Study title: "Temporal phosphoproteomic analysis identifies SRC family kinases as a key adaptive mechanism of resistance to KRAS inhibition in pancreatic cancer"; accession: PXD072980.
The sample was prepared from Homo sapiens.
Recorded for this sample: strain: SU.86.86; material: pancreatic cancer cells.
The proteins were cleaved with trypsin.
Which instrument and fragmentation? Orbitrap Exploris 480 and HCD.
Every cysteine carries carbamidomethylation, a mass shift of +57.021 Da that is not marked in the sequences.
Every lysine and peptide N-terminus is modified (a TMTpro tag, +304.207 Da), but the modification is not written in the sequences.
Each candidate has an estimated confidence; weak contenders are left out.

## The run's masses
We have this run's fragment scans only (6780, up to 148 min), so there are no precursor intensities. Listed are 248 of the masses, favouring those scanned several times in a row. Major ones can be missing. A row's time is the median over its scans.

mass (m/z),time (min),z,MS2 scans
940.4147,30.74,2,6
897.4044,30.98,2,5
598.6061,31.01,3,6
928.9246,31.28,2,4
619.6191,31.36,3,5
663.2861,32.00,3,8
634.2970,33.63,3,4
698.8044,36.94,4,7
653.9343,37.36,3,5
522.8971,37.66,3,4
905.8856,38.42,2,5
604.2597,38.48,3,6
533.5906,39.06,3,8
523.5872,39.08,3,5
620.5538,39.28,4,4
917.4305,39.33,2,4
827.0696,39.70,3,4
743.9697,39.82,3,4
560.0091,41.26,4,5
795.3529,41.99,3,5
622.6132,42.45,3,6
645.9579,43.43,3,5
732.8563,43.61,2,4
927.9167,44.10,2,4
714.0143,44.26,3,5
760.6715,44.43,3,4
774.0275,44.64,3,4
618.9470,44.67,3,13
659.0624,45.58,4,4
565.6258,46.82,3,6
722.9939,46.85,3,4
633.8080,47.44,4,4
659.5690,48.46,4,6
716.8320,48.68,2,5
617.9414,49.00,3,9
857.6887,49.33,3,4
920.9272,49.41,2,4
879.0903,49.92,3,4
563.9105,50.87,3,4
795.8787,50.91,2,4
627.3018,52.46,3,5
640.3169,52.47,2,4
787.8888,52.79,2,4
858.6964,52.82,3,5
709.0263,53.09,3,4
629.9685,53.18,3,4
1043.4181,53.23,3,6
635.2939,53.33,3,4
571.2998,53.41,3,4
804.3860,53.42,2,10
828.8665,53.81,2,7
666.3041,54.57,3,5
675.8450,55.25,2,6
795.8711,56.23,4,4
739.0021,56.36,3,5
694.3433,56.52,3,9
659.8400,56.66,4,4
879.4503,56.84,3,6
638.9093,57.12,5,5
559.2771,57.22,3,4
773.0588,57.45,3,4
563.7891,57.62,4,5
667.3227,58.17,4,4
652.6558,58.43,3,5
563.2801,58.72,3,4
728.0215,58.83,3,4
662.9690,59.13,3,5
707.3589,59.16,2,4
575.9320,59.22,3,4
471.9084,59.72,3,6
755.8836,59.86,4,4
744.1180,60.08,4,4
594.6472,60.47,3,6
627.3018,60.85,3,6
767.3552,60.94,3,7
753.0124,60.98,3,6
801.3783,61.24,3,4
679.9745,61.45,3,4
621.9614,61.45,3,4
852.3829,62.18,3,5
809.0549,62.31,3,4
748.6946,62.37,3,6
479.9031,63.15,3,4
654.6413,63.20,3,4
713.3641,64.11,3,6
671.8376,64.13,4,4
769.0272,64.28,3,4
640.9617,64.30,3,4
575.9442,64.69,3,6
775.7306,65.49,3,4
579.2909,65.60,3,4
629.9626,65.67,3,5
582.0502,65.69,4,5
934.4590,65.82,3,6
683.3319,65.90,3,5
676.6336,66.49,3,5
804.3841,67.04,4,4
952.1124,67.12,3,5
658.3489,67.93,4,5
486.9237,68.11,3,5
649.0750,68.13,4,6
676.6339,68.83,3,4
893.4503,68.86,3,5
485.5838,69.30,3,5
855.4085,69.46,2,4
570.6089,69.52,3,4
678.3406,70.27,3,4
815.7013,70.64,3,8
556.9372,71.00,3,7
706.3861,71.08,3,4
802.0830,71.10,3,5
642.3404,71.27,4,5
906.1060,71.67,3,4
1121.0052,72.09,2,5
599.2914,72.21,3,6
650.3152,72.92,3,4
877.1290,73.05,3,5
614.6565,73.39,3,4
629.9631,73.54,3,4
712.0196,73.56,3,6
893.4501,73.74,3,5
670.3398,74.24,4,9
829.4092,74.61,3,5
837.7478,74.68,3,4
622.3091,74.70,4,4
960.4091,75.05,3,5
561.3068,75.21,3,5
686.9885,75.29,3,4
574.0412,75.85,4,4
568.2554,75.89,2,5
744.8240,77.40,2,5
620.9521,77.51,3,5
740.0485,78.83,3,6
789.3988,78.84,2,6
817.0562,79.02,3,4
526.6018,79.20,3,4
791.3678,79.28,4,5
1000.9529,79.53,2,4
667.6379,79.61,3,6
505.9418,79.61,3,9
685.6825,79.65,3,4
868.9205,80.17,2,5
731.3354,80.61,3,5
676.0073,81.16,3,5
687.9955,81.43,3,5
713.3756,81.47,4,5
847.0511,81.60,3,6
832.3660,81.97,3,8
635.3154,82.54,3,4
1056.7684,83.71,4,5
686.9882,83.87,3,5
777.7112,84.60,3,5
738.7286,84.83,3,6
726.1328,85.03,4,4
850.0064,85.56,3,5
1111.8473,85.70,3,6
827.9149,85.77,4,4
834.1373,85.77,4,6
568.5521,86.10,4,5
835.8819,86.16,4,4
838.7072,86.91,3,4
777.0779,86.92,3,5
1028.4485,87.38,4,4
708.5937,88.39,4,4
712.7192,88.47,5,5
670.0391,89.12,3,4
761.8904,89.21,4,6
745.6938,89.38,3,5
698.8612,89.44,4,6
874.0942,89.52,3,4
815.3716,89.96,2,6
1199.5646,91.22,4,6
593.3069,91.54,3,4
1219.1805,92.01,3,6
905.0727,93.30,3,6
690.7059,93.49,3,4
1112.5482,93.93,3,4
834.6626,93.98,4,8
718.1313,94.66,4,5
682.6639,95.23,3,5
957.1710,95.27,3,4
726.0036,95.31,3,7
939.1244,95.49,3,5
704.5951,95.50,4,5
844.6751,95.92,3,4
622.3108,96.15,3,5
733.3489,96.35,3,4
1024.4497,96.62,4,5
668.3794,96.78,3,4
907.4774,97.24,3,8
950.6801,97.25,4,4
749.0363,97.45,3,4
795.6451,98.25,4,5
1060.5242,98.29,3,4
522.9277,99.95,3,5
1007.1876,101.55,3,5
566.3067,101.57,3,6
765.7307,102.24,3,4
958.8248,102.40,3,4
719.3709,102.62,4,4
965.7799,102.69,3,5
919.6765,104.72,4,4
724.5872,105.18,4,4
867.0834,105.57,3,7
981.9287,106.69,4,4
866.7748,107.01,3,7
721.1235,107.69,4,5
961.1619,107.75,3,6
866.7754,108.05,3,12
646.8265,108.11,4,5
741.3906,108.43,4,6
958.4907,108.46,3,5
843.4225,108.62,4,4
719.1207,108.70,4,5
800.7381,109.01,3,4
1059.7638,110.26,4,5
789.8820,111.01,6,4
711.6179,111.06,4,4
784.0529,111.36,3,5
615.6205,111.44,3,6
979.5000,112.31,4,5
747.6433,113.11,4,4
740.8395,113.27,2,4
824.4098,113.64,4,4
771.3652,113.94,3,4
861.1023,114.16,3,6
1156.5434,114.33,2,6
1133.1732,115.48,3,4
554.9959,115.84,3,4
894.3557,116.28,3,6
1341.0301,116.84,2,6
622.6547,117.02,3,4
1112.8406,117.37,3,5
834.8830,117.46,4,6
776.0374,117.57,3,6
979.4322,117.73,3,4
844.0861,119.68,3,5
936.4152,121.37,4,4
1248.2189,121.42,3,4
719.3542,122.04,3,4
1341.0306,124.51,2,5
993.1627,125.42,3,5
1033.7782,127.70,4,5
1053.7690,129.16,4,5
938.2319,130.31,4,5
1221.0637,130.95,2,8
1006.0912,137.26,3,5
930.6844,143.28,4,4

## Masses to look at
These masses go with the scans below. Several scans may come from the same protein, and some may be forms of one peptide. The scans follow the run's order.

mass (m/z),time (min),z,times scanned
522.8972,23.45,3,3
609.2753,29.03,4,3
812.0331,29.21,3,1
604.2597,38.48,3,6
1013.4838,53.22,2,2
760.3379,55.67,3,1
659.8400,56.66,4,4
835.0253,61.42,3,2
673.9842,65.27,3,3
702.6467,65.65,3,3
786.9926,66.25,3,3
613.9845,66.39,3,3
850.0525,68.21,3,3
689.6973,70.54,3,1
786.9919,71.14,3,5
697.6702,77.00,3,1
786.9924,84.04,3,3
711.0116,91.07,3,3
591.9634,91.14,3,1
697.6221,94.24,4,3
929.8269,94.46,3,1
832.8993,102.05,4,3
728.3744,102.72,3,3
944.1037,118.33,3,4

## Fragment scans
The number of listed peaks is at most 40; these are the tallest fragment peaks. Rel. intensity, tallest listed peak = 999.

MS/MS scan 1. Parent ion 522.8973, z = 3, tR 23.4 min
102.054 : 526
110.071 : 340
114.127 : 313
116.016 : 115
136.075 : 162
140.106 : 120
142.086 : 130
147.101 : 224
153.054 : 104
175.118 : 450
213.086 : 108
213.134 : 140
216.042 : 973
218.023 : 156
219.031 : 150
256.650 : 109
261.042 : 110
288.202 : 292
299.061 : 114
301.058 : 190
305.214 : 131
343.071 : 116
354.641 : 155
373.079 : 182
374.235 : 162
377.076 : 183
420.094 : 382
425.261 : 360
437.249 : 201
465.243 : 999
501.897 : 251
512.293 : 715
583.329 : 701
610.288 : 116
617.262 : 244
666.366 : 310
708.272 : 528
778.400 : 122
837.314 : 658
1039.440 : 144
Fragment ions: immonium E (102.054), immonium H (110.071), immonium Y (136.075), y(1) (175.118), y(3)²⁺ (213.134), immonium Y(ph) (216.042), y(4)²⁺ (256.650), y(2) (288.202), tag ion (305.214), internal-Y(+79.97)E (373.079), y(3) (425.261), a(1) (437.249), b(1) (465.243), y(4) (512.293), y(5) (583.329), y(6)-CH4SO (666.366), b(2) (708.272), b(3) (837.314)
Peptide call: CY(+79.97)EM(+15.99)ASHLR
Probability: 99%
Alternative assignments: none in contention
From: Profilin-1 (PFN1, P07737)

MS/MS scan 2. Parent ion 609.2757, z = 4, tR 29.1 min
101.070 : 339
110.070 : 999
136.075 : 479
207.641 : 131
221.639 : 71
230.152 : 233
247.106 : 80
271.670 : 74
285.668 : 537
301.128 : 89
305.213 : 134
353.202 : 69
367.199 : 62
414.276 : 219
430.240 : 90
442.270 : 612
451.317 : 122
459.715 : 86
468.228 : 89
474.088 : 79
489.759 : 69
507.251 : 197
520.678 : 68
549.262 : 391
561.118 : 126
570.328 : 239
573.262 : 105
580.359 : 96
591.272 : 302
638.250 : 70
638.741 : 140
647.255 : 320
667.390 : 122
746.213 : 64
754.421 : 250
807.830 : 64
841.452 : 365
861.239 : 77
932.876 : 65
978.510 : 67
Fragment ions: immonium Q (101.070), immonium H (110.070), immonium Y (136.075), b(1)²⁺ (221.639), b(2)²⁺ (285.668), internal-YH (301.128), tag ion (305.213), b(3)²⁺ (367.199), a(1) (414.276), b(1) (442.270), y(1) (451.317), b(5)-NH3²⁺ (459.715), b(5)²⁺ (468.228), internal-DY(+79.97)D (474.088), y(6)²⁺ (489.759), internal-SDY(+79.97)D (561.118), b(2) (570.328), y(2) (580.359), b(7)-H2O²⁺ (638.250), b(7)-NH3²⁺ (638.741), b(7)²⁺ (647.255), y(3) (667.390), y(4) (754.421), y(10)²⁺ (807.830), y(5) (841.452), y(12)²⁺ (932.876), y(6) (978.510)
Peptide call: HQYSDY(+79.97)DYHSSSEK
Probability: 95%
Alternative assignments: none in contention
From: Tight junction protein 2 (TJP2, Q9UDY2)

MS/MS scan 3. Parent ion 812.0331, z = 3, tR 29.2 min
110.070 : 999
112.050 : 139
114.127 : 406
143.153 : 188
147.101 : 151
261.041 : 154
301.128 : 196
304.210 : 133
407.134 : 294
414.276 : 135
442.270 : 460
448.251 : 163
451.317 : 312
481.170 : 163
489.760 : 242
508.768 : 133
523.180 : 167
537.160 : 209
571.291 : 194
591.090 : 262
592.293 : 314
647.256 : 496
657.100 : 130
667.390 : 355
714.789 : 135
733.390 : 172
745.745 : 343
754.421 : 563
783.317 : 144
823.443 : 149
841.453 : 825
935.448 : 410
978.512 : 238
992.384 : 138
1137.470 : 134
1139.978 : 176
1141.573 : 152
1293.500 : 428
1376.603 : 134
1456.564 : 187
Same neutral mass as scan 2, in a different charge state and at about the same time. Recurring here: that scan's b(1), b(7)²⁺, y(1), y(3), y(4), y(5), y(6) and y(6)²⁺.
Fragment ions: immonium H (110.070), internal-YH (301.128), a(1) (414.276), b(1) (442.270), y(1) (451.317), y(6)²⁺ (489.760), y(7)²⁺ (571.291), b(7)²⁺ (647.256), y(3) (667.390), b(3) (733.390), y(4) (754.421), y(5)-H2O (823.443), y(5) (841.453), b(5) (935.448), y(6) (978.512), b(13)²⁺ (992.384), y(7) (1141.573), b(7) (1293.500), b(8) (1456.564)
Peptide call: HQYSDY(+79.97)DYHSSSEK
Probability: 98%
Alternative assignments: none in contention
From: Tight junction protein 2 (TJP2, Q9UDY2)

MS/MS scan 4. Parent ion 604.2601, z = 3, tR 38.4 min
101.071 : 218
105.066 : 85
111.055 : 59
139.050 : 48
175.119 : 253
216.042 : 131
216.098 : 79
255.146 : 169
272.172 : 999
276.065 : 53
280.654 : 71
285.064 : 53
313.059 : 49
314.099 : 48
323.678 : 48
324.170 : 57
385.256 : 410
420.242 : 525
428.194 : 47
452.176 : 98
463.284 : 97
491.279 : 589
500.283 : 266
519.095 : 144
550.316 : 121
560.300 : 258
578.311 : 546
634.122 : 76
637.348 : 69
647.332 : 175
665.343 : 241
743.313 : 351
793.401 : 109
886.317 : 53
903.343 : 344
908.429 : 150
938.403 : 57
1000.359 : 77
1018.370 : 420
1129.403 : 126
Fragment ions: immonium Q (101.071), y(1) (175.119), immonium Y(ph) (216.042), internal-SQ (216.098), y(2)-NH3 (255.146), y(2) (272.172), internal-DC (276.065), y(3) (385.256), b(1) (420.242), y(6)²⁺ (452.176), a(2) (463.284), b(2) (491.279), y(4) (500.283), internal-DCY(+79.97) (519.095), a(3) (550.316), b(3)-H2O (560.300), b(3) (578.311), internal-DCY(+79.97)D (634.122), a(4) (637.348), b(4)-H2O (647.332), b(4) (665.343), y(5) (743.313), b(5) (793.401), y(6)-NH3 (886.317), y(6) (903.343), b(6) (908.429), y(7)-H2O (1000.359), y(7) (1018.370), y(8)-NH3 (1129.403)
Peptide call: DASSQDCY(+79.97)DIPR
Probability: 99%
Alternative assignments: none in contention
From: GRB2-associated-binding protein 1 (GAB1, Q13480)

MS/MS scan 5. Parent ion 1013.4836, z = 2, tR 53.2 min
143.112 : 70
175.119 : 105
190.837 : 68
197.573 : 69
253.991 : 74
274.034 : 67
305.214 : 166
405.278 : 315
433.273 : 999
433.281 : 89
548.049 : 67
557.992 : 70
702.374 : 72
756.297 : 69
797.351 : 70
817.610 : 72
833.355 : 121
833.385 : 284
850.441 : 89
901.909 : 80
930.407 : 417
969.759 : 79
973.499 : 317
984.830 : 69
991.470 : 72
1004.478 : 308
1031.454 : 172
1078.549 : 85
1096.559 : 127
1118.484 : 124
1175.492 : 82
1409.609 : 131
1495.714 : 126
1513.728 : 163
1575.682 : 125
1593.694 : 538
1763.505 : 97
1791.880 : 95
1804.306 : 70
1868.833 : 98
Fragment ions: y(1) (175.119), tag ion (305.214), a(1) (405.278), b(1) (433.273), y(15)²⁺ (797.351), y(7) (833.355), y(8) (930.407), precursor-H2O²⁺ (1004.478), y(9) (1031.454), b(8)-H2O (1078.549), b(8) (1096.559), y(10) (1118.484), y(13) (1409.609), y(15)-H2O (1575.682), y(15) (1593.694)
Peptide call: QPSGSFSTPGSATY(+79.97)VR
Probability: 90%
Alternative assignments: none in contention
From: Signal-induced proliferation-associated 1-like protein 3 (SIPA1L3, O60292)

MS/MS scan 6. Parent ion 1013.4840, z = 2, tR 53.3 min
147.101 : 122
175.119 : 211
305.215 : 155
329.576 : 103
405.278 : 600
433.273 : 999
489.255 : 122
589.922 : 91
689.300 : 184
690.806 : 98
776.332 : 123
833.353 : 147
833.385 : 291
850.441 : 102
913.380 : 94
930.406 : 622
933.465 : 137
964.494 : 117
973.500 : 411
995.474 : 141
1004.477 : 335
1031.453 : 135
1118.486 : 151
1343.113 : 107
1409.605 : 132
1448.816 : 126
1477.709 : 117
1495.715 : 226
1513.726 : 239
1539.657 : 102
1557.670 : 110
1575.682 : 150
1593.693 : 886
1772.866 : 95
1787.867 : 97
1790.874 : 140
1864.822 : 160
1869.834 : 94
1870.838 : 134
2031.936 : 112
The same precursor as scan 5 and at about the same time. Shared peaks include that scan's b(1), y(1), y(7), y(8), y(9), y(10), y(13) and y(15).
Fragment ions: y(1) (175.119), tag ion (305.215), a(1) (405.278), b(1) (433.273), y(5) (689.300), y(6) (776.332), y(7) (833.353), y(8)-NH3 (913.380), y(8) (930.406), precursor-H3PO4²⁺ (964.494), precursor-H2O²⁺ (1004.477), y(9) (1031.453), y(10) (1118.486), y(13) (1409.605), y(15)-H2O (1575.682), y(15) (1593.693)
Peptide call: QPSGSFSTPGSATY(+79.97)VR
Probability: 99%
Alternative assignments: none in contention
From: Signal-induced proliferation-associated 1-like protein 3 (SIPA1L3, O60292)

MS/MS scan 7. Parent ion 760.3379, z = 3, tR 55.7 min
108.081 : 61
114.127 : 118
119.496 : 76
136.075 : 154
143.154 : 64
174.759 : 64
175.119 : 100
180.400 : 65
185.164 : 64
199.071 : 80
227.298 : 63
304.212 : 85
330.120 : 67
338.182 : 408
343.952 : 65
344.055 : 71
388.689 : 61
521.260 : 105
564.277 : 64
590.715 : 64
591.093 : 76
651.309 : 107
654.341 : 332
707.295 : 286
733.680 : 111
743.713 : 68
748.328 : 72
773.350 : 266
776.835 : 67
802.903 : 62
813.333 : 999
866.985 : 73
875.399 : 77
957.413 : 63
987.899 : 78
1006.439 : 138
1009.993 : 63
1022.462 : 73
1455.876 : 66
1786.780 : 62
Fragment ions: immonium Y (136.075), y(1) (175.119), y(2) (338.182), y(8)²⁺ (521.260), y(4) (564.277), y(5) (651.309), b(3) (654.341), y(10)²⁺ (707.295), y(12)²⁺ (813.333)
Peptide call: AYDPDY(+79.97)ERAYSPEYR
Probability: 85%
Alternative assignments: AYDPDYERAY(+79.97)SPEYR [10%]
Too few site-determining ions to place the modification firmly.
From: Tight junction protein 2 (TJP2, Q9UDY2)

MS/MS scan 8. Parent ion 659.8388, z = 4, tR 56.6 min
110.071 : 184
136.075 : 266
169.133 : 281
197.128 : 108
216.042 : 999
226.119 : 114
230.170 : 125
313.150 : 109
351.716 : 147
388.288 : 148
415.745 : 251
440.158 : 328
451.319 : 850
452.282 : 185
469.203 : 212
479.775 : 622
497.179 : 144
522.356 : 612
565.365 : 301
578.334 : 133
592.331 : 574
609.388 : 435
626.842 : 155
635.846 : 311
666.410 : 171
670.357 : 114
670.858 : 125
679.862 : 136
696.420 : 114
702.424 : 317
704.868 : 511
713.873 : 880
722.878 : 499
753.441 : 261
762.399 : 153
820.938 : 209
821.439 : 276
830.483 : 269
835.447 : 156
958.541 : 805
Fragment ions: immonium H (110.071), immonium Y (136.075), internal-PV-CO (169.133), internal-PV (197.128), immonium Y(ph) (216.042), internal-QP (226.119), internal-PQS (313.150), b(3)²⁺ (351.716), b(4)²⁺ (415.745), internal-PVY(+79.97) (440.158), y(1) (451.319), b(1) (452.282), b(5)²⁺ (479.775), internal-PVY(+79.97)G (497.179), y(2) (522.356), b(2) (565.365), b(7)²⁺ (592.331), y(3) (609.388), b(8)-H2O²⁺ (626.842), b(8)²⁺ (635.846), b(9)-H2O²⁺ (670.357), b(9)-H2O²⁺+i (670.858), y(4) (696.420), b(3) (702.424), b(10)-H2O²⁺ (713.873), b(10)²⁺ (722.878), y(5) (753.441), b(11)-H2O²⁺ (762.399), b(12)²⁺ (820.938), b(12)²⁺+i (821.439), b(4) (830.483), b(5) (958.541)
Peptide call: FIHQQPQSSSPVY(+79.97)GSSAK
Probability: 55%
Alternative assignments: FIHQQPQSS(+79.97)SPVYGSSAK [15%]; FIHQQPQSSS(+79.97)PVYGSSAK [15%]; FIHQQPQS(+79.97)SSPVYGSSAK [10%]
Too few site-determining ions to place the modification firmly.
From: Paxillin (PXN, P49023)

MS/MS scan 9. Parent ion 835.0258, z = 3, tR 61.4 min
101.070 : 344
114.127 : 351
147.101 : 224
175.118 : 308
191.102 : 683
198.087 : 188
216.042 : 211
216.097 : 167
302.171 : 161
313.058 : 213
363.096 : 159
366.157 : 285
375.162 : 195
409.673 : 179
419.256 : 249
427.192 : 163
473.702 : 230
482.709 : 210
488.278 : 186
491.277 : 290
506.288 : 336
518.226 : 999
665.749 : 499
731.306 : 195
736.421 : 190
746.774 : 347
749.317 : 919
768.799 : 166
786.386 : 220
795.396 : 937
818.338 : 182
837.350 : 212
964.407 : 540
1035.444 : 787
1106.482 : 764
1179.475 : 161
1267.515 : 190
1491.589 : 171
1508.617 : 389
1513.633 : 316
Fragment ions: immonium Q (101.070), y(2) (191.102), immonium Y(ph) (216.042), internal-SLT (302.171), internal-CSD (363.096), b(2) (419.256), b(3)-H2O (488.278), b(3) (506.288), b(4)-H2O (731.306), b(4) (749.317), b(5)-H2O (818.338), b(6) (964.407), b(7) (1035.444), b(8) (1106.482)
Peptide call: GGSY(+79.97)SQAACSDSAQGSDVSLTA
Probability: 90%
Alternative assignments: none in contention
From: HLA class I histocompatibility antigen, B alpha chain (HLA-B, P01889)

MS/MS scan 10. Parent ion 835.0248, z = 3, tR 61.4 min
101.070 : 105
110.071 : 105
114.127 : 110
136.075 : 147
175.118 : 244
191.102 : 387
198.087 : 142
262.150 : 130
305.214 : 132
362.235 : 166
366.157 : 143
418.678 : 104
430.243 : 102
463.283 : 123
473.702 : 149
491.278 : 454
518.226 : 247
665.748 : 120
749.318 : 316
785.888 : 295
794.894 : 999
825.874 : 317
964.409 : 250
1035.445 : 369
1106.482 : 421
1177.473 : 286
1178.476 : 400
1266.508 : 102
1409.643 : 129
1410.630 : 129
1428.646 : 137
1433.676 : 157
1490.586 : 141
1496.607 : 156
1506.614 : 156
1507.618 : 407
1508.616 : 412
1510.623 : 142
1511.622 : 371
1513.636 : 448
The same precursor as scan 9 and at about the same time. Recurring here: that scan's b(4), b(6), b(7), b(8) and y(2).
Fragment ions: immonium Q (101.070), immonium Y (136.075), y(2) (191.102), tag ion (305.214), b(1) (362.235), b(4) (749.318), b(6) (964.409), b(7) (1035.445), b(8) (1106.482), b(9) (1266.508)
Peptide call: GGSY(+79.97)SQAACSDSAQGSDVSLTA
Probability: 90%
Alternative assignments: none in contention
From: HLA class I histocompatibility antigen, B alpha chain (HLA-B, P01889)

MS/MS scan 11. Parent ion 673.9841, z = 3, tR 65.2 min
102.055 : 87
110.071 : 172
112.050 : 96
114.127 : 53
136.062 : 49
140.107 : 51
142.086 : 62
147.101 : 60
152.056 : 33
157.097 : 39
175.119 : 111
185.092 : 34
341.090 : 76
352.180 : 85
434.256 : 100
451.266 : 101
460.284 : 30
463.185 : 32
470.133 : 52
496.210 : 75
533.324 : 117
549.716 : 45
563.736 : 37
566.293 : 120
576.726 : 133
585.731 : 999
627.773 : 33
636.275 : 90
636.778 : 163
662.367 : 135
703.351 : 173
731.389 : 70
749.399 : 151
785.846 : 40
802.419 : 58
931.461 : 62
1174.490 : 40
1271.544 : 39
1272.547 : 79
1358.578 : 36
Fragment ions: immonium E (102.055), immonium H (110.071), internal-SP-CO (157.097), y(1) (175.119), internal-SP (185.092), internal-PY(+79.97) (341.090), y(5)²⁺ (352.180), b(1) (434.256), y(3) (451.266), internal-PY(+79.97)E (470.133), b(2) (533.324), y(4) (566.293), y(9)²⁺ (636.275), b(3) (662.367), y(5) (703.351), b(4)-H2O (731.389), b(4) (749.399), y(6) (802.419), y(7) (931.461), y(8) (1174.490), y(9) (1271.544), y(10) (1358.578)
Peptide call: EVESPY(+79.97)EVHDYIR
Probability: 99%
Alternative assignments: none in contention
From: GRB10-interacting GYF protein 2 (GIGYF2, Q6Y7W6)

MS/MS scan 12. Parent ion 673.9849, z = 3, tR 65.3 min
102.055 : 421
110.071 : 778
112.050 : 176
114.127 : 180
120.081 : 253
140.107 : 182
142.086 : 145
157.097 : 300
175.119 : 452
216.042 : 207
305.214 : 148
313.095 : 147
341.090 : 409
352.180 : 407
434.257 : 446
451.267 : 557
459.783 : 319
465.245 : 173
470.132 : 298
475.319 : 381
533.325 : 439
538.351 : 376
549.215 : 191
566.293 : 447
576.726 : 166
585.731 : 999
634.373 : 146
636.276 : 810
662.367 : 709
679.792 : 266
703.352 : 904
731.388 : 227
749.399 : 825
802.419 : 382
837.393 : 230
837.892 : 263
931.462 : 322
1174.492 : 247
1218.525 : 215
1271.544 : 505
The same precursor as scan 11 and at about the same time. Shared peaks include that scan's y(4), y(5), y(5)²⁺, y(6), y(7), y(8), y(9) and y(9)²⁺.
Fragment ions: immonium E (102.055), immonium H (110.071), y(1) (175.119), immonium Y(ph) (216.042), tag ion (305.214), internal-PY(+79.97)-CO (313.095), internal-PY(+79.97) (341.090), y(5)²⁺ (352.180), b(1) (434.257), y(3) (451.267), internal-PY(+79.97)E (470.132), b(2) (533.325), y(4) (566.293), a(3) (634.373), y(9)²⁺ (636.276), b(3) (662.367), y(10)²⁺ (679.792), y(5) (703.352), b(4)-H2O (731.388), b(4) (749.399), y(6) (802.419), y(7) (931.462), y(8) (1174.492), b(7) (1218.525), y(9) (1271.544)
Peptide call: EVESPY(+79.97)EVHDYIR
Probability: 99%
Alternative assignments: none in contention
From: GRB10-interacting GYF protein 2 (GIGYF2, Q6Y7W6)

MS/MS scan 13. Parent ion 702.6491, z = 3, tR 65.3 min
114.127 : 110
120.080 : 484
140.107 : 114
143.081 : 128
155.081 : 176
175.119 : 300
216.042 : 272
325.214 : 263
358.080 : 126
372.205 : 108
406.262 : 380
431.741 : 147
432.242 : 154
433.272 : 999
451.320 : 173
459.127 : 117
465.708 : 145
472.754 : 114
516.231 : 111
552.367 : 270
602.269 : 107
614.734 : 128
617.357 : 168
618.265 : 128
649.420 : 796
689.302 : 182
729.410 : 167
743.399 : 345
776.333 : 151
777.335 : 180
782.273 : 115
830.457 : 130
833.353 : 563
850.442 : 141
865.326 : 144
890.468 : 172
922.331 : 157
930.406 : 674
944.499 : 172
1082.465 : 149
Relative to scan 6, this peptide measures about 79.97 Da heavier. Shared peaks include scan 6's b(1), y(1), y(5), y(6), y(7) and y(8).
Fragment ions: immonium F (120.080), internal-PG (155.081), y(1) (175.119), immonium Y(ph) (216.042), b(1) (433.272), internal-SGS(+79.97)F (459.127), y(8)²⁺ (465.708), y(9)²⁺ (516.231), b(3) (617.357), y(4) (618.265), y(5) (689.302), b(5)-H3PO4 (743.399), y(6) (776.333), y(7) (833.353), b(6)-H3PO4 (890.468), y(8) (930.406)
Peptide call: QPSGS(+79.97)FSTPGSATY(+79.97)VR
Probability: 85%
Alternative assignments: QPS(+79.97)GSFSTPGSATY(+79.97)VR [5%]
Too few site-determining ions to place the modification firmly.
From: Signal-induced proliferation-associated 1-like protein 3 (SIPA1L3, O60292)

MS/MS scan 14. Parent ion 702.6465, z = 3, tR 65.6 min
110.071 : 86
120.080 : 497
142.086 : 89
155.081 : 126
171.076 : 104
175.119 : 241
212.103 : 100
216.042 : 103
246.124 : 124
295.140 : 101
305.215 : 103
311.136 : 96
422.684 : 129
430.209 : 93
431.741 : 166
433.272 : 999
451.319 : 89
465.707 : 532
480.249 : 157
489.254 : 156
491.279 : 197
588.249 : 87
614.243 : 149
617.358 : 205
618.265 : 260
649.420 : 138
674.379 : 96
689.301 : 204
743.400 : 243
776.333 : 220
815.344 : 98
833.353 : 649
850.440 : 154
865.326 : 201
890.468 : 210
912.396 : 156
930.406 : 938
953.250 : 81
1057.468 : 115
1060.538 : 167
Same precursor as scan 13 and at about the same time. Recurring here: scan 13's b(3), y(1), y(4), y(5), y(6), y(7), y(8) and y(8)²⁺.
Fragment ions: immonium F (120.080), internal-PG (155.081), y(1) (175.119), immonium Y(ph) (216.042), tag ion (305.215), b(1) (433.272), y(8)²⁺ (465.707), b(3) (617.358), y(4) (618.265), b(4) (674.379), y(5) (689.301), b(5)-H3PO4 (743.400), y(6) (776.333), y(7)-H2O (815.344), y(7) (833.353), b(6)-H3PO4 (890.468), y(8)-H2O (912.396), y(8) (930.406), b(7)-H2O (1057.468)
Peptide call: QPSGS(+79.97)FSTPGSATY(+79.97)VR
Probability: 85%
Alternative assignments: QPSGSFS(+79.97)TPGSATY(+79.97)VR [5%]
Too few site-determining ions to place the modification firmly.
From: Signal-induced proliferation-associated 1-like protein 3 (SIPA1L3, O60292)

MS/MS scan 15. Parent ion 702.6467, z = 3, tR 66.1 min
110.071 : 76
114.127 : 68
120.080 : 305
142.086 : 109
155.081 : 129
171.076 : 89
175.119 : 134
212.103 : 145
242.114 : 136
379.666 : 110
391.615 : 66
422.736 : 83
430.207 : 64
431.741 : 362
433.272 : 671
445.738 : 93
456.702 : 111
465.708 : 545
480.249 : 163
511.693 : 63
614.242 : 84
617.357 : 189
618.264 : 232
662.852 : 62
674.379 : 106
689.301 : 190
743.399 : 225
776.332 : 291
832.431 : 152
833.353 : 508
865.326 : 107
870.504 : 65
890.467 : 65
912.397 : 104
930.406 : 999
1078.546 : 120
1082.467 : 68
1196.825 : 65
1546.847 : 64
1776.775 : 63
Same precursor as scan 14 and at about the same time. Recurring here: scan 14's b(4), y(1), y(4), y(5), y(6), y(7), y(8) and y(8)²⁺.
Fragment ions: immonium F (120.080), internal-PG (155.081), y(1) (175.119), internal-PSG (242.114), y(6)-H2O²⁺ (379.666), b(1) (433.272), y(8)-H2O²⁺ (456.702), y(8)²⁺ (465.708), b(3) (617.357), y(4) (618.264), b(4) (674.379), y(5) (689.301), b(5)-H3PO4 (743.399), y(6) (776.332), y(7) (833.353), b(6)-H3PO4 (890.467), y(8)-H2O (912.397), y(8) (930.406), b(8)-H3PO4 (1078.546)
Peptide call: QPSGS(+79.97)FSTPGSATY(+79.97)VR
Probability: 85%
Alternative assignments: QPSGSFST(+79.97)PGSATY(+79.97)VR [10%]
Too few site-determining ions to place the modification firmly.
From: Signal-induced proliferation-associated 1-like protein 3 (SIPA1L3, O60292)

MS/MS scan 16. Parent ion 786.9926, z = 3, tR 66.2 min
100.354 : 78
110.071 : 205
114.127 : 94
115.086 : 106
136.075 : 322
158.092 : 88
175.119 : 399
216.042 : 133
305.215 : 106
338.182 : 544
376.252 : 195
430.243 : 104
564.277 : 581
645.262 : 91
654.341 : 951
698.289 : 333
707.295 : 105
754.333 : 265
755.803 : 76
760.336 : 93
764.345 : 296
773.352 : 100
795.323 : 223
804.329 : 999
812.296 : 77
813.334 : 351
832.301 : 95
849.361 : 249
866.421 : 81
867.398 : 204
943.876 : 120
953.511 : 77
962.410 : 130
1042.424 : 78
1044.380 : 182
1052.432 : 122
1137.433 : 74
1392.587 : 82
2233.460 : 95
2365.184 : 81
Compared with scan 7, the neutral mass is about 79.96 Da heavier. Recurring here: that scan's b(3), y(1), y(2) and y(4).
Fragment ions: immonium Y (136.075), y(1)-NH3 (158.092), y(1) (175.119), immonium Y(ph) (216.042), tag ion (305.215), y(2) (338.182), b(1) (376.252), y(4) (564.277), b(3) (654.341), y(10)-H3PO4²⁺ (698.289), precursor-H3PO4³⁺ (754.333), y(11)-H3PO4²⁺ (755.803), y(12)-H3PO4²⁺ (804.329), internal-PDY(+79.97)ERA (812.296), b(11)-H3PO4²⁺ (849.361), b(5) (866.421), y(7)-H3PO4 (867.398), b(13)-H3PO4²⁺ (962.410)
Peptide call: AYDPDY(+79.97)ERAYS(+79.97)PEYR
Probability: 95%
Alternative assignments: none in contention
From: Tight junction protein 2 (TJP2, Q9UDY2)

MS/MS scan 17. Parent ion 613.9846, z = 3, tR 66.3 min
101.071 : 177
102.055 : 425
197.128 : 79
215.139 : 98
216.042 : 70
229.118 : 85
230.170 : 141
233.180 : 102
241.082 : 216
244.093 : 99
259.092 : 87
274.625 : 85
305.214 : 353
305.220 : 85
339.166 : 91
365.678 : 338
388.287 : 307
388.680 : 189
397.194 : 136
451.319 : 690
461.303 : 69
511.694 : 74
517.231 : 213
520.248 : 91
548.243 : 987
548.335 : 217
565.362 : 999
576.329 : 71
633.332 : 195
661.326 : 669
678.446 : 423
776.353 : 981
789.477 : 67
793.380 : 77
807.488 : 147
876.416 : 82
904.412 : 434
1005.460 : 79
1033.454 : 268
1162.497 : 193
Fragment ions: immonium Q (101.071), immonium E (102.055), immonium Y(ph) (216.042), internal-ID (229.118), internal-EE-H2O (241.082), internal-DQ (244.093), internal-EE (259.092), tag ion (305.214), y(1) (451.319), a(1) (520.248), b(1) (548.243), y(2)-NH3 (548.335), y(2) (565.362), a(2) (633.332), b(2) (661.326), y(3) (678.446), b(3) (776.353), y(4)-H2O (789.477), y(4) (807.488), a(4) (876.416), b(4) (904.412), a(5) (1005.460), b(5) (1033.454), b(6) (1162.497)
Peptide call: Y(+79.97)IDQEELNK
Probability: 99%
Alternative assignments: none in contention
From: Heat shock protein HSP 90-alpha (HSP90AA1, P07900) (or a close relative)

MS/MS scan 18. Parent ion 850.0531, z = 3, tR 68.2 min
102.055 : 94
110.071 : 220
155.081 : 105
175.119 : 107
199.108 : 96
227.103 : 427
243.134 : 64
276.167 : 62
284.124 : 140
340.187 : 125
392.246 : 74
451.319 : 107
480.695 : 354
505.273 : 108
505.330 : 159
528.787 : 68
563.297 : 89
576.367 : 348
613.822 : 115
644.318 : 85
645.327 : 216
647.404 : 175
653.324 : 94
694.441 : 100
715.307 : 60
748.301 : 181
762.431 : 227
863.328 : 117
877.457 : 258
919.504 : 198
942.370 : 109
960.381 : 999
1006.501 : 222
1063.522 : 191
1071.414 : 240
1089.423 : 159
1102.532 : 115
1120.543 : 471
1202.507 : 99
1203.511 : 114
Fragment ions: immonium E (102.055), internal-GP (155.081), y(1) (175.119), internal-PE-CO (199.108), internal-PE (227.103), internal-EL (243.134), y(2) (276.167), internal-GPE (284.124), internal-PEL (340.187), b(1) (392.246), y(8)²⁺ (480.695), y(5) (505.273), b(2) (505.330), b(3) (576.367), b(4) (647.404), y(6) (748.301), b(5) (762.431), y(7) (863.328), b(6) (877.457), y(8)-H2O (942.370), y(8) (960.381), b(7) (1006.501), b(8) (1063.522), y(9)-H2O (1071.414), y(9) (1089.423), b(9)-H2O (1102.532), b(9) (1120.543), y(10) (1202.507), y(10)+i (1203.511)
Peptide call: SLAADDEGGPELEPDY(+79.97)GTATR
Probability: 99%
Alternative assignments: none in contention
From: Splicing regulator ARVCF (ARVCF, O00192)

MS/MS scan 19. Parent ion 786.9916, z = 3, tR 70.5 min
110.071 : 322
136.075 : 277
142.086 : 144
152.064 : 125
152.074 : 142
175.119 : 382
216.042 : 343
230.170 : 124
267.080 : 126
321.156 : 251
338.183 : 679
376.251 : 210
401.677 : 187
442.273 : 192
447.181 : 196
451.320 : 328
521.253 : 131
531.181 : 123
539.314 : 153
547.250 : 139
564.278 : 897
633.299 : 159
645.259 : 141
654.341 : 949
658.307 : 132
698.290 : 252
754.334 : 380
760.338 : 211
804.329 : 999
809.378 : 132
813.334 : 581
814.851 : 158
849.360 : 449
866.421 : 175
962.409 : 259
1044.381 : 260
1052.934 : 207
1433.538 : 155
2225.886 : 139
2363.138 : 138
Same precursor as scan 16, but 4 min later. Recurring here: scan 16's b(1), b(3), b(5), y(1), y(2) and y(4).
Fragment ions: immonium Y (136.075), y(1) (175.119), immonium Y(ph) (216.042), y(2)-NH3 (321.156), y(2) (338.183), b(1) (376.251), b(2) (539.314), y(4)-NH3 (547.250), y(4) (564.278), y(5)-H3PO4 (633.299), b(3) (654.341), y(10)-H3PO4²⁺ (698.290), precursor-H3PO4³⁺ (754.334), y(12)-H3PO4²⁺ (804.329), b(10)²⁺ (814.851), b(11)-H3PO4²⁺ (849.360), b(5) (866.421), b(13)-H3PO4²⁺ (962.409)
Peptide call: AYDPDY(+79.97)ERAYS(+79.97)PEYR
Probability: 70%
Alternative assignments: AYDPDYERAY(+79.97)S(+79.97)PEYR [30%]
Too few site-determining ions to place the modification firmly.
From: Tight junction protein 2 (TJP2, Q9UDY2)

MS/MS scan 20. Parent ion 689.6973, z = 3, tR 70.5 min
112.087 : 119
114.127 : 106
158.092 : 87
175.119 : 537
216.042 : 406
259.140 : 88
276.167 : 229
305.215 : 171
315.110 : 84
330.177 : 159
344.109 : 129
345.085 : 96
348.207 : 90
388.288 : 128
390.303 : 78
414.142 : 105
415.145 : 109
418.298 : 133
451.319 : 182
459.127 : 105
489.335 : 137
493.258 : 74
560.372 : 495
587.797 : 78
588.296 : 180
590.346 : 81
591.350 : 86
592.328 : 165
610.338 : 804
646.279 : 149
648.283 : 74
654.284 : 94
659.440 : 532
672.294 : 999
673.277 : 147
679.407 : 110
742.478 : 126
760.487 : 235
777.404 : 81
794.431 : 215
Fragment ions: immonium Y(ph) (216.042), tag ion (305.215), a(1) (390.303), b(1) (418.298), y(1) (451.319), internal-TY(+79.97)N (459.127), b(2) (489.335), b(3) (560.372), b(4) (659.440), y(3) (679.407), b(5)-H2O (742.478), b(5) (760.487), y(4)-NH3 (777.404), y(4) (794.431)
Peptide call: LAAVTY(+79.97)NGVDNNK
Probability: 99%
Alternative assignments: none in contention
From: Septin-7 (SEPTIN7, Q16181)

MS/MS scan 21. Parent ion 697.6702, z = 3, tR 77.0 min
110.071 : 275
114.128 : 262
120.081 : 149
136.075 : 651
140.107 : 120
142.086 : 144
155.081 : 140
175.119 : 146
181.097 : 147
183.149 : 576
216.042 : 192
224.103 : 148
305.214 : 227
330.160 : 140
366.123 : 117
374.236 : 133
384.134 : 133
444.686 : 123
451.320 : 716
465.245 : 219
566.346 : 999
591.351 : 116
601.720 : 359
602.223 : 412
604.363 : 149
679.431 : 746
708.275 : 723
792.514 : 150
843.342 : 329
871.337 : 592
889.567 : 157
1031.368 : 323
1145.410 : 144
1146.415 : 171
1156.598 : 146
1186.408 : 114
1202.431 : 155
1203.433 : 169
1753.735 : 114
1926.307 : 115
Fragment ions: immonium Y (136.075), internal-GP (155.081), immonium Y(ph) (216.042), tag ion (305.214), y(1) (451.320), b(1) (465.245), y(2) (566.346), y(3) (679.431), b(2) (708.275), y(4) (792.514), a(3) (843.342), b(3) (871.337), y(5) (889.567), b(4) (1031.368), b(5) (1145.410), b(5)+i (1146.415), b(6) (1202.431), b(6)+i (1203.433)
Peptide call: CY(+79.97)YCNGPILDK
Probability: 98%
Alternative assignments: none in contention
From: Paxillin (PXN, P49023)

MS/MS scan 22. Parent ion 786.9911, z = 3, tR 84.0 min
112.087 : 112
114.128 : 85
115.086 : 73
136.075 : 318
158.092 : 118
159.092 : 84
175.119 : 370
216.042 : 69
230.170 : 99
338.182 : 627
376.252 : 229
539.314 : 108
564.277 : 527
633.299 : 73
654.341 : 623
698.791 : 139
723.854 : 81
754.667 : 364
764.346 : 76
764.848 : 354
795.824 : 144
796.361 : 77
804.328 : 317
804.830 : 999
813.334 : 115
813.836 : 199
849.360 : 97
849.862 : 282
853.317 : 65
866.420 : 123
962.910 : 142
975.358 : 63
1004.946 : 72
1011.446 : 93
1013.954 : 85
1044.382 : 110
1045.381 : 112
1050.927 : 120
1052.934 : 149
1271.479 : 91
The same precursor as scan 16, but 18 min later. Shared peaks include that scan's b(1), b(3), b(5), y(1), y(2) and y(4).
Fragment ions: immonium R-NH3 (112.087), immonium Y (136.075), y(1)-NH3 (158.092), y(1) (175.119), immonium Y(ph) (216.042), y(2) (338.182), b(1) (376.252), b(2) (539.314), y(4) (564.277), y(5)-H3PO4 (633.299), b(3) (654.341), y(6)-H3PO4 (796.361), y(12)-H3PO4²⁺ (804.328), b(11)-H3PO4²⁺ (849.360), y(12)²⁺ (853.317), b(5) (866.420)
Peptide call: AYDPDY(+79.97)ERAYS(+79.97)PEYR
Probability: 95%
Alternative assignments: none in contention
From: Tight junction protein 2 (TJP2, Q9UDY2)

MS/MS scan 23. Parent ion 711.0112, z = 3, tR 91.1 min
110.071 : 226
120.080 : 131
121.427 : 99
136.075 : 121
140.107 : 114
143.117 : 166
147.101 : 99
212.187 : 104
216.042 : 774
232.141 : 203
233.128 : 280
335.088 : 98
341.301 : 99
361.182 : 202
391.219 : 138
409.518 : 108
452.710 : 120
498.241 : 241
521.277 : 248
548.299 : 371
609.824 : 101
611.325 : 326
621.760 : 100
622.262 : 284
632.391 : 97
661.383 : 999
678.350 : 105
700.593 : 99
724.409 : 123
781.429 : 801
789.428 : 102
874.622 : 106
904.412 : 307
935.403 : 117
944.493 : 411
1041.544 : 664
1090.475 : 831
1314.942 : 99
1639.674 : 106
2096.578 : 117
Fragment ions: immonium H (110.071), immonium Y (136.075), immonium Y(ph) (216.042), y(2) (232.141), y(3) (361.182), y(7)²⁺ (391.219), y(4) (498.241), y(9)²⁺ (521.277), b(3) (548.299), y(5) (611.325), b(4) (661.383), precursor-H3PO4³⁺ (678.350), y(6) (724.409), y(7) (781.429), b(5) (904.412), y(8) (944.493), y(9) (1041.544), b(7) (1090.475)
Peptide call: GEGLY(+79.97)ADPYGLLHEGR
Probability: 99%
Alternative assignments: none in contention
From: SRC kinase signaling inhibitor 1 (SRCIN1, Q9C0H9)

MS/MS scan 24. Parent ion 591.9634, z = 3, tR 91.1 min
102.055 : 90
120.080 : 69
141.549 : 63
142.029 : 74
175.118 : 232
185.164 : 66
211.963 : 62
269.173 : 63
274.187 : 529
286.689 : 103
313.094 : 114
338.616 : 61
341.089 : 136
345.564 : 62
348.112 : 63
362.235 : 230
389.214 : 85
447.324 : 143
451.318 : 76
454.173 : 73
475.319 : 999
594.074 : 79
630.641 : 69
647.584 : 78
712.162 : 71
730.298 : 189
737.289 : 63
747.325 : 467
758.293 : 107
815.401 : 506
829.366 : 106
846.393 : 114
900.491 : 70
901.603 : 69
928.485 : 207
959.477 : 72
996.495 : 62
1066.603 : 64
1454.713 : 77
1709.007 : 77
Fragment ions: immonium E (102.055), y(1) (175.118), y(2) (274.187), internal-PY(+79.97)-CO (313.094), internal-PY(+79.97) (341.089), b(1) (362.235), y(3) (389.214), a(2) (447.324), internal-LPY(+79.97) (454.173), b(2) (475.319), y(6)-NH3 (730.298), y(6) (747.325), b(4) (815.401), y(7)-NH3 (829.366), y(7) (846.393), a(5) (900.491), b(5) (928.485), y(8) (959.477)
Peptide call: GLPY(+79.97)LVNEDDVR
Probability: 99%
Alternative assignments: none in contention
From: RNA-binding protein 12B (RBM12B, Q8IXT5)

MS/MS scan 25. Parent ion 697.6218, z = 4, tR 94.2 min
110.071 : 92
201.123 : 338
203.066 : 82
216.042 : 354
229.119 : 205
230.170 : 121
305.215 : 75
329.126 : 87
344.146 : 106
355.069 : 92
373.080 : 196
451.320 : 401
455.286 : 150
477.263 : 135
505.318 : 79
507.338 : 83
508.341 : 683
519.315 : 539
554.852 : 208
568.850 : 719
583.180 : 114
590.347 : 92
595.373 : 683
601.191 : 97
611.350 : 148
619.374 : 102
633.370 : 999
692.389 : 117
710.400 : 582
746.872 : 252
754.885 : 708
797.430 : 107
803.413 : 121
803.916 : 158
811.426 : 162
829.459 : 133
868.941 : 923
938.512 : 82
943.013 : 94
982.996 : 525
Fragment ions: internal-VE-CO (201.123), internal-DS (203.066), immonium Y(ph) (216.042), internal-VE (229.119), tag ion (305.215), internal-DLD (344.146), internal-EY(+79.97)-H2O (355.069), internal-EY(+79.97) (373.080), y(1) (451.320), b(3)²⁺ (455.286), b(2) (477.263), y(2) (508.341), b(4)²⁺ (519.315), b(5)²⁺ (568.850), y(3) (595.373), internal-EY(+79.97)LD (601.191), b(6)²⁺ (633.370), y(4)-H2O (692.389), y(4) (710.400), b(7)²⁺ (754.885), b(8)²⁺ (811.426), b(9)²⁺ (868.941), y(6) (938.512), b(11)²⁺ (982.996)
Peptide call: GDKQVEY(+79.97)LDLDLDSGK
Probability: 99%
Alternative assignments: none in contention
From: GRB2-associated-binding protein 1 (GAB1, Q13480)

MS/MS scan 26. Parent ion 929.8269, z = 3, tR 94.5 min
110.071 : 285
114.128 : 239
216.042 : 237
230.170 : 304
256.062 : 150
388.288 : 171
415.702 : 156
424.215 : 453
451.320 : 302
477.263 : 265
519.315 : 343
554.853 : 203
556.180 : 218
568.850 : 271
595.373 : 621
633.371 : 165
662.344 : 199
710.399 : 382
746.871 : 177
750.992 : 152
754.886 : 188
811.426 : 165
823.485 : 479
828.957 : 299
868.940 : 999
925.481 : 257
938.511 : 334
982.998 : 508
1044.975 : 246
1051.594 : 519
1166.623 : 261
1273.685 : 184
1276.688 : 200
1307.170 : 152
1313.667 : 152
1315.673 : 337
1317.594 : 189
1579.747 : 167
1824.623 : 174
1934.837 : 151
Same neutral mass as scan 25, in a different charge state and at about the same time. Recurring here: that scan's b(7)²⁺, b(8)²⁺, b(9)²⁺, b(11)²⁺, y(1), y(3), y(4) and y(6).
Fragment ions: immonium Y(ph) (216.042), y(1) (451.320), b(2) (477.263), b(4)²⁺ (519.315), b(5)²⁺ (568.850), y(3) (595.373), b(6)²⁺ (633.371), y(4) (710.399), b(7)²⁺ (754.886), b(8)²⁺ (811.426), y(5) (823.485), b(9)²⁺ (868.940), b(10)²⁺ (925.481), y(6) (938.511), b(11)²⁺ (982.998), y(7) (1051.594), y(8) (1166.623)
Peptide call: GDKQVEY(+79.97)LDLDLDSGK
Probability: 99%
Alternative assignments: none in contention
From: GRB2-associated-binding protein 1 (GAB1, Q13480)

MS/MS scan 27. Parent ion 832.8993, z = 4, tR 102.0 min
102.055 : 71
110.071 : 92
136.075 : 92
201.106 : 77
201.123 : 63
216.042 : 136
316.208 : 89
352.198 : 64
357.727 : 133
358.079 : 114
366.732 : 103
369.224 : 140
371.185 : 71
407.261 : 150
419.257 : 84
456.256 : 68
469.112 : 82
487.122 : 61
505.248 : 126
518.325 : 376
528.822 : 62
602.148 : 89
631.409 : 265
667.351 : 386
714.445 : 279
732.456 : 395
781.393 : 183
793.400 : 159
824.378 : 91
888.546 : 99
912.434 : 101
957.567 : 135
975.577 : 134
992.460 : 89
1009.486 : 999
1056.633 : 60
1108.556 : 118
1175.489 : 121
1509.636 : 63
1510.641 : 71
Fragment ions: immonium E (102.055), immonium Y (136.075), internal-TV (201.123), immonium Y(ph) (216.042), y(3)-NH3 (352.198), internal-NY(+79.97) (358.079), y(3) (369.224), b(1) (419.257), y(4) (456.256), internal-ENY(+79.97)-H2O (469.112), internal-ENY(+79.97) (487.122), y(9)²⁺ (505.248), b(2) (518.325), internal-DENY(+79.97) (602.148), b(3) (631.409), y(6) (667.351), b(4)-H2O (714.445), b(4) (732.456), y(7) (781.393), b(6) (888.546), y(8) (912.434), b(7)-H2O (957.567), b(7) (975.577), y(9)-NH3 (992.460), y(9) (1009.486), b(8)-H2O (1056.633), y(10) (1108.556)
Peptide call: NVLTVGSVSSEELDENY(+79.97)VPMNPNSPPR
Probability: 65%
Alternative assignments: NVLTVGSVSS(+79.97)EELDENYVPMNPNSPPR [15%]; NVLTVGSVS(+79.97)SEELDENYVPMNPNSPPR [15%]; NVLTVGS(+79.97)VSSEELDENYVPMNPNSPPR [5%]
Too few site-determining ions to place the modification firmly.
From: GRB2-associated-binding protein 1 (GAB1, Q13480)

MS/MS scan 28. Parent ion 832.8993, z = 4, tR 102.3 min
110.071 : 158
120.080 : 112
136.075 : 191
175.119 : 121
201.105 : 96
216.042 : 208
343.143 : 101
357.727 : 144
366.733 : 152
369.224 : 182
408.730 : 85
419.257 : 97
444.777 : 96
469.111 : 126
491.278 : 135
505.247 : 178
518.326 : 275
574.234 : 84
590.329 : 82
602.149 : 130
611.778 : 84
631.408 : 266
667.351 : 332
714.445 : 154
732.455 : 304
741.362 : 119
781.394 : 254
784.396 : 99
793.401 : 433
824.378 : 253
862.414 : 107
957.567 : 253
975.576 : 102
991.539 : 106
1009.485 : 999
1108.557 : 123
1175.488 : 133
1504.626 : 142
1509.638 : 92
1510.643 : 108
Fragment ions: immonium Y (136.075), y(1) (175.119), immonium Y(ph) (216.042), internal-PMN (343.143), y(3) (369.224), b(1) (419.257), y(9)²⁺ (505.247), b(2) (518.326), internal-DENY(+79.97) (602.149), b(3) (631.408), y(6) (667.351), b(4)-H2O (714.445), b(4) (732.455), y(7) (781.394), b(7)-H2O (957.567), b(7) (975.576), y(9) (1009.485), y(10) (1108.557)
Peptide call: NVLTVGSVSSEELDENY(+79.97)VPMNPNSPPR
Probability: 65%
Alternative assignments: NVLTVGSVS(+79.97)SEELDENYVPMNPNSPPR [10%]; NVLTVGSVSS(+79.97)EELDENYVPMNPNSPPR [10%]
Too few site-determining ions to place the modification firmly.
From: GRB2-associated-binding protein 1 (GAB1, Q13480)

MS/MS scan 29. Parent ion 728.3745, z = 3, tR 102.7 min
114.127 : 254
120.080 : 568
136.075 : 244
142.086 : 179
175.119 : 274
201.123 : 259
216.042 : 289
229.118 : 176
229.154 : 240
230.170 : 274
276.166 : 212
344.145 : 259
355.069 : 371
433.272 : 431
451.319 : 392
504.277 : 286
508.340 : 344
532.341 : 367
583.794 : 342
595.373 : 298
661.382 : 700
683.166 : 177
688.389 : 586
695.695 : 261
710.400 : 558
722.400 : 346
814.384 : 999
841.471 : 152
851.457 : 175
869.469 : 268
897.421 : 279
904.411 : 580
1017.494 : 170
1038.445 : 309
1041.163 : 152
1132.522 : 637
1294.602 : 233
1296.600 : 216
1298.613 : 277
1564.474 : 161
Relative to scan 25, this peptide measures about 604.36 Da lighter. Shared peaks include scan 25's y(1), y(2), y(3) and y(4).
Fragment ions: immonium Y (136.075), immonium Y(ph) (216.042), internal-DLD (344.145), b(1) (433.272), y(1) (451.319), y(2) (508.340), b(2) (532.341), y(3) (595.373), b(3) (661.382), y(4) (710.400), b(4) (904.411), b(5) (1017.494), b(6) (1132.522)
Peptide call: QVEY(+79.97)LDLDLDSGK
Probability: 99%
Alternative assignments: none in contention
From: GRB2-associated-binding protein 1 (GAB1, Q13480)

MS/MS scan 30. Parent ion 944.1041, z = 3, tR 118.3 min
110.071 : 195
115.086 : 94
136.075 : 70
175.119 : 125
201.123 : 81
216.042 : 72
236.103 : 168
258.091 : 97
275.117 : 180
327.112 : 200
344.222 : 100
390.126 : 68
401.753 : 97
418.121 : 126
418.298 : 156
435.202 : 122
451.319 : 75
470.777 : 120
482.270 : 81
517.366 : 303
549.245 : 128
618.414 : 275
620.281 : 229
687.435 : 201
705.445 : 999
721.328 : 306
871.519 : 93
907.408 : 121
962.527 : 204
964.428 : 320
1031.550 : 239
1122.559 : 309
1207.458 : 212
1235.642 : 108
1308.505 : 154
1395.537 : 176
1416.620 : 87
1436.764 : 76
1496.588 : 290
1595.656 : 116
Fragment ions: immonium Y (136.075), y(1) (175.119), internal-VT (201.123), immonium Y(ph) (216.042), internal-PC (258.091), internal-PCC (418.121), b(1) (418.298), y(3) (435.202), b(2) (517.366), y(4) (549.245), b(3) (618.414), y(5) (620.281), b(4)-H2O (687.435), b(4) (705.445), y(6) (721.328), y(7) (907.408), b(6) (962.527), y(8) (964.428), b(7) (1122.559), y(9) (1207.458), b(8) (1235.642), y(10) (1308.505), y(11) (1395.537), y(12) (1496.588), y(13) (1595.656)
Peptide call: LVTSPCCIVTSTY(+79.97)GWTANMER
Probability: 99%
Alternative assignments: none in contention
From: Heat shock protein HSP 90-alpha (HSP90AA1, P07900)

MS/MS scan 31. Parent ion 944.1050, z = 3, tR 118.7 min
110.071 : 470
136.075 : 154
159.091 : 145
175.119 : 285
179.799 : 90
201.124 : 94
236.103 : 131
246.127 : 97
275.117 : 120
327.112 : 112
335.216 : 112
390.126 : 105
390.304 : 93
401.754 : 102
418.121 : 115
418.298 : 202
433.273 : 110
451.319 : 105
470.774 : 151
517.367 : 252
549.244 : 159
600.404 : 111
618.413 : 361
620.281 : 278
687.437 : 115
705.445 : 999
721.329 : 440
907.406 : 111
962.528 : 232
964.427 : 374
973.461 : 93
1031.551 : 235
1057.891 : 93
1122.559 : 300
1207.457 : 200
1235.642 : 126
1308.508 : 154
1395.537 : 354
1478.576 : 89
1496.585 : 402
Same precursor as scan 30 and at about the same time. Recurring here: scan 30's y(5), y(6), y(7), y(8), y(9), y(10), y(11) and y(12).
Fragment ions: immonium Y (136.075), immonium W (159.091), y(1) (175.119), internal-VT (201.124), a(1) (390.304), internal-PCC (418.121), b(1) (418.298), b(2) (517.367), y(4) (549.244), b(3)-H2O (600.404), b(3) (618.413), y(5) (620.281), b(4)-H2O (687.437), b(4) (705.445), y(6) (721.329), y(7) (907.406), b(6) (962.528), y(8) (964.427), b(7) (1122.559), y(9) (1207.457), b(8) (1235.642), y(10) (1308.508), y(11) (1395.537), y(12)-H2O (1478.576), y(12) (1496.585)
Peptide call: LVTSPCCIVTSTY(+79.97)GWTANMER
Probability: 99%
Alternative assignments: none in contention
From: Heat shock protein HSP 90-alpha (HSP90AA1, P07900)

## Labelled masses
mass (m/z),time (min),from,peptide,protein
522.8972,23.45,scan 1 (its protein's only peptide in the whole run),CY(+79.97)EM(+15.99)ASHLR,PFN1 (rests on one peptide)
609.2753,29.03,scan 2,HQYSDY(+79.97)DYHSSSEK,TJP2
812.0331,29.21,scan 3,HQYSDY(+79.97)DYHSSSEK,TJP2
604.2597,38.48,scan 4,DASSQDCY(+79.97)DIPR,GAB1
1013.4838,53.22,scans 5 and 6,QPSGSFSTPGSATY(+79.97)VR,SIPA1L3
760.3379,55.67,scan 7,AYDPDY(+79.97)ERAYSPEYR (site uncertain),TJP2
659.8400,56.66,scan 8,FIHQQPQSSSPVY(+79.97)GSSAK (site uncertain),PXN
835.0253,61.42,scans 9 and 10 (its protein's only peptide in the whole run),GGSY(+79.97)SQAACSDSAQGSDVSLTA,HLA-B (rests on one peptide)
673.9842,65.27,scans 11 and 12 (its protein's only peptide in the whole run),EVESPY(+79.97)EVHDYIR,GIGYF2 (rests on one peptide)
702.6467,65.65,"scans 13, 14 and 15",QPSGS(+79.97)FSTPGSATY(+79.97)VR (site uncertain),SIPA1L3
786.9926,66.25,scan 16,AYDPDY(+79.97)ERAYS(+79.97)PEYR,TJP2
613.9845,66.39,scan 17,Y(+79.97)IDQEELNK,HSP90AA1 (or a close relative)
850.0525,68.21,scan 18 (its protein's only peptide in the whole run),SLAADDEGGPELEPDY(+79.97)GTATR,ARVCF (rests on one peptide)
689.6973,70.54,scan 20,LAAVTY(+79.97)NGVDNNK,SEPTIN7
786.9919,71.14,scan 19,AYDPDY(+79.97)ERAYS(+79.97)PEYR (site uncertain),TJP2
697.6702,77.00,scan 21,CY(+79.97)YCNGPILDK,PXN
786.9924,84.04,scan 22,AYDPDY(+79.97)ERAYS(+79.97)PEYR,TJP2
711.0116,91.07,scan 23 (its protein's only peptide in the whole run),GEGLY(+79.97)ADPYGLLHEGR,SRCIN1 (rests on one peptide)
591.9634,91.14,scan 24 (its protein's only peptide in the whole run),GLPY(+79.97)LVNEDDVR,RBM12B (rests on one peptide)
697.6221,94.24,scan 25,GDKQVEY(+79.97)LDLDLDSGK,GAB1
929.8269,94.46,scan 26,GDKQVEY(+79.97)LDLDLDSGK,GAB1
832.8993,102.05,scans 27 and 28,NVLTVGSVSSEELDENY(+79.97)VPMNPNSPPR (site uncertain),GAB1
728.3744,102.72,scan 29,QVEY(+79.97)LDLDLDSGK,GAB1
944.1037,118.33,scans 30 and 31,LVTSPCCIVTSTY(+79.97)GWTANMER,HSP90AA1

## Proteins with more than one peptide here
- Scans 2, 3, 7, 16, 19 and 22: 2 peptides of Tight junction protein 2 (TJP2, Q9UDY2). These scans cover residues 256-270 and 421-434 of its 1190 residues.
- Scans 4, 25, 26, 27, 28 and 29: 4 peptides of GRB2-associated-binding protein 1 (GAB1, Q13480). These scans cover residues 399-410, 431-457 and 621-636 of its 694 residues.
- Scans 8 and 21: 2 peptides of Paxillin (PXN, P49023). These scans cover residues 76-93 and 417-427 of its 591 residues.
- Scans 17, 30 and 31: 2 peptides of Heat shock protein HSP 90-alpha (HSP90AA1, P07900). These scans cover residues 284-292 and 592-612 of its 732 residues. 1 of the peptides could also come from a close relative.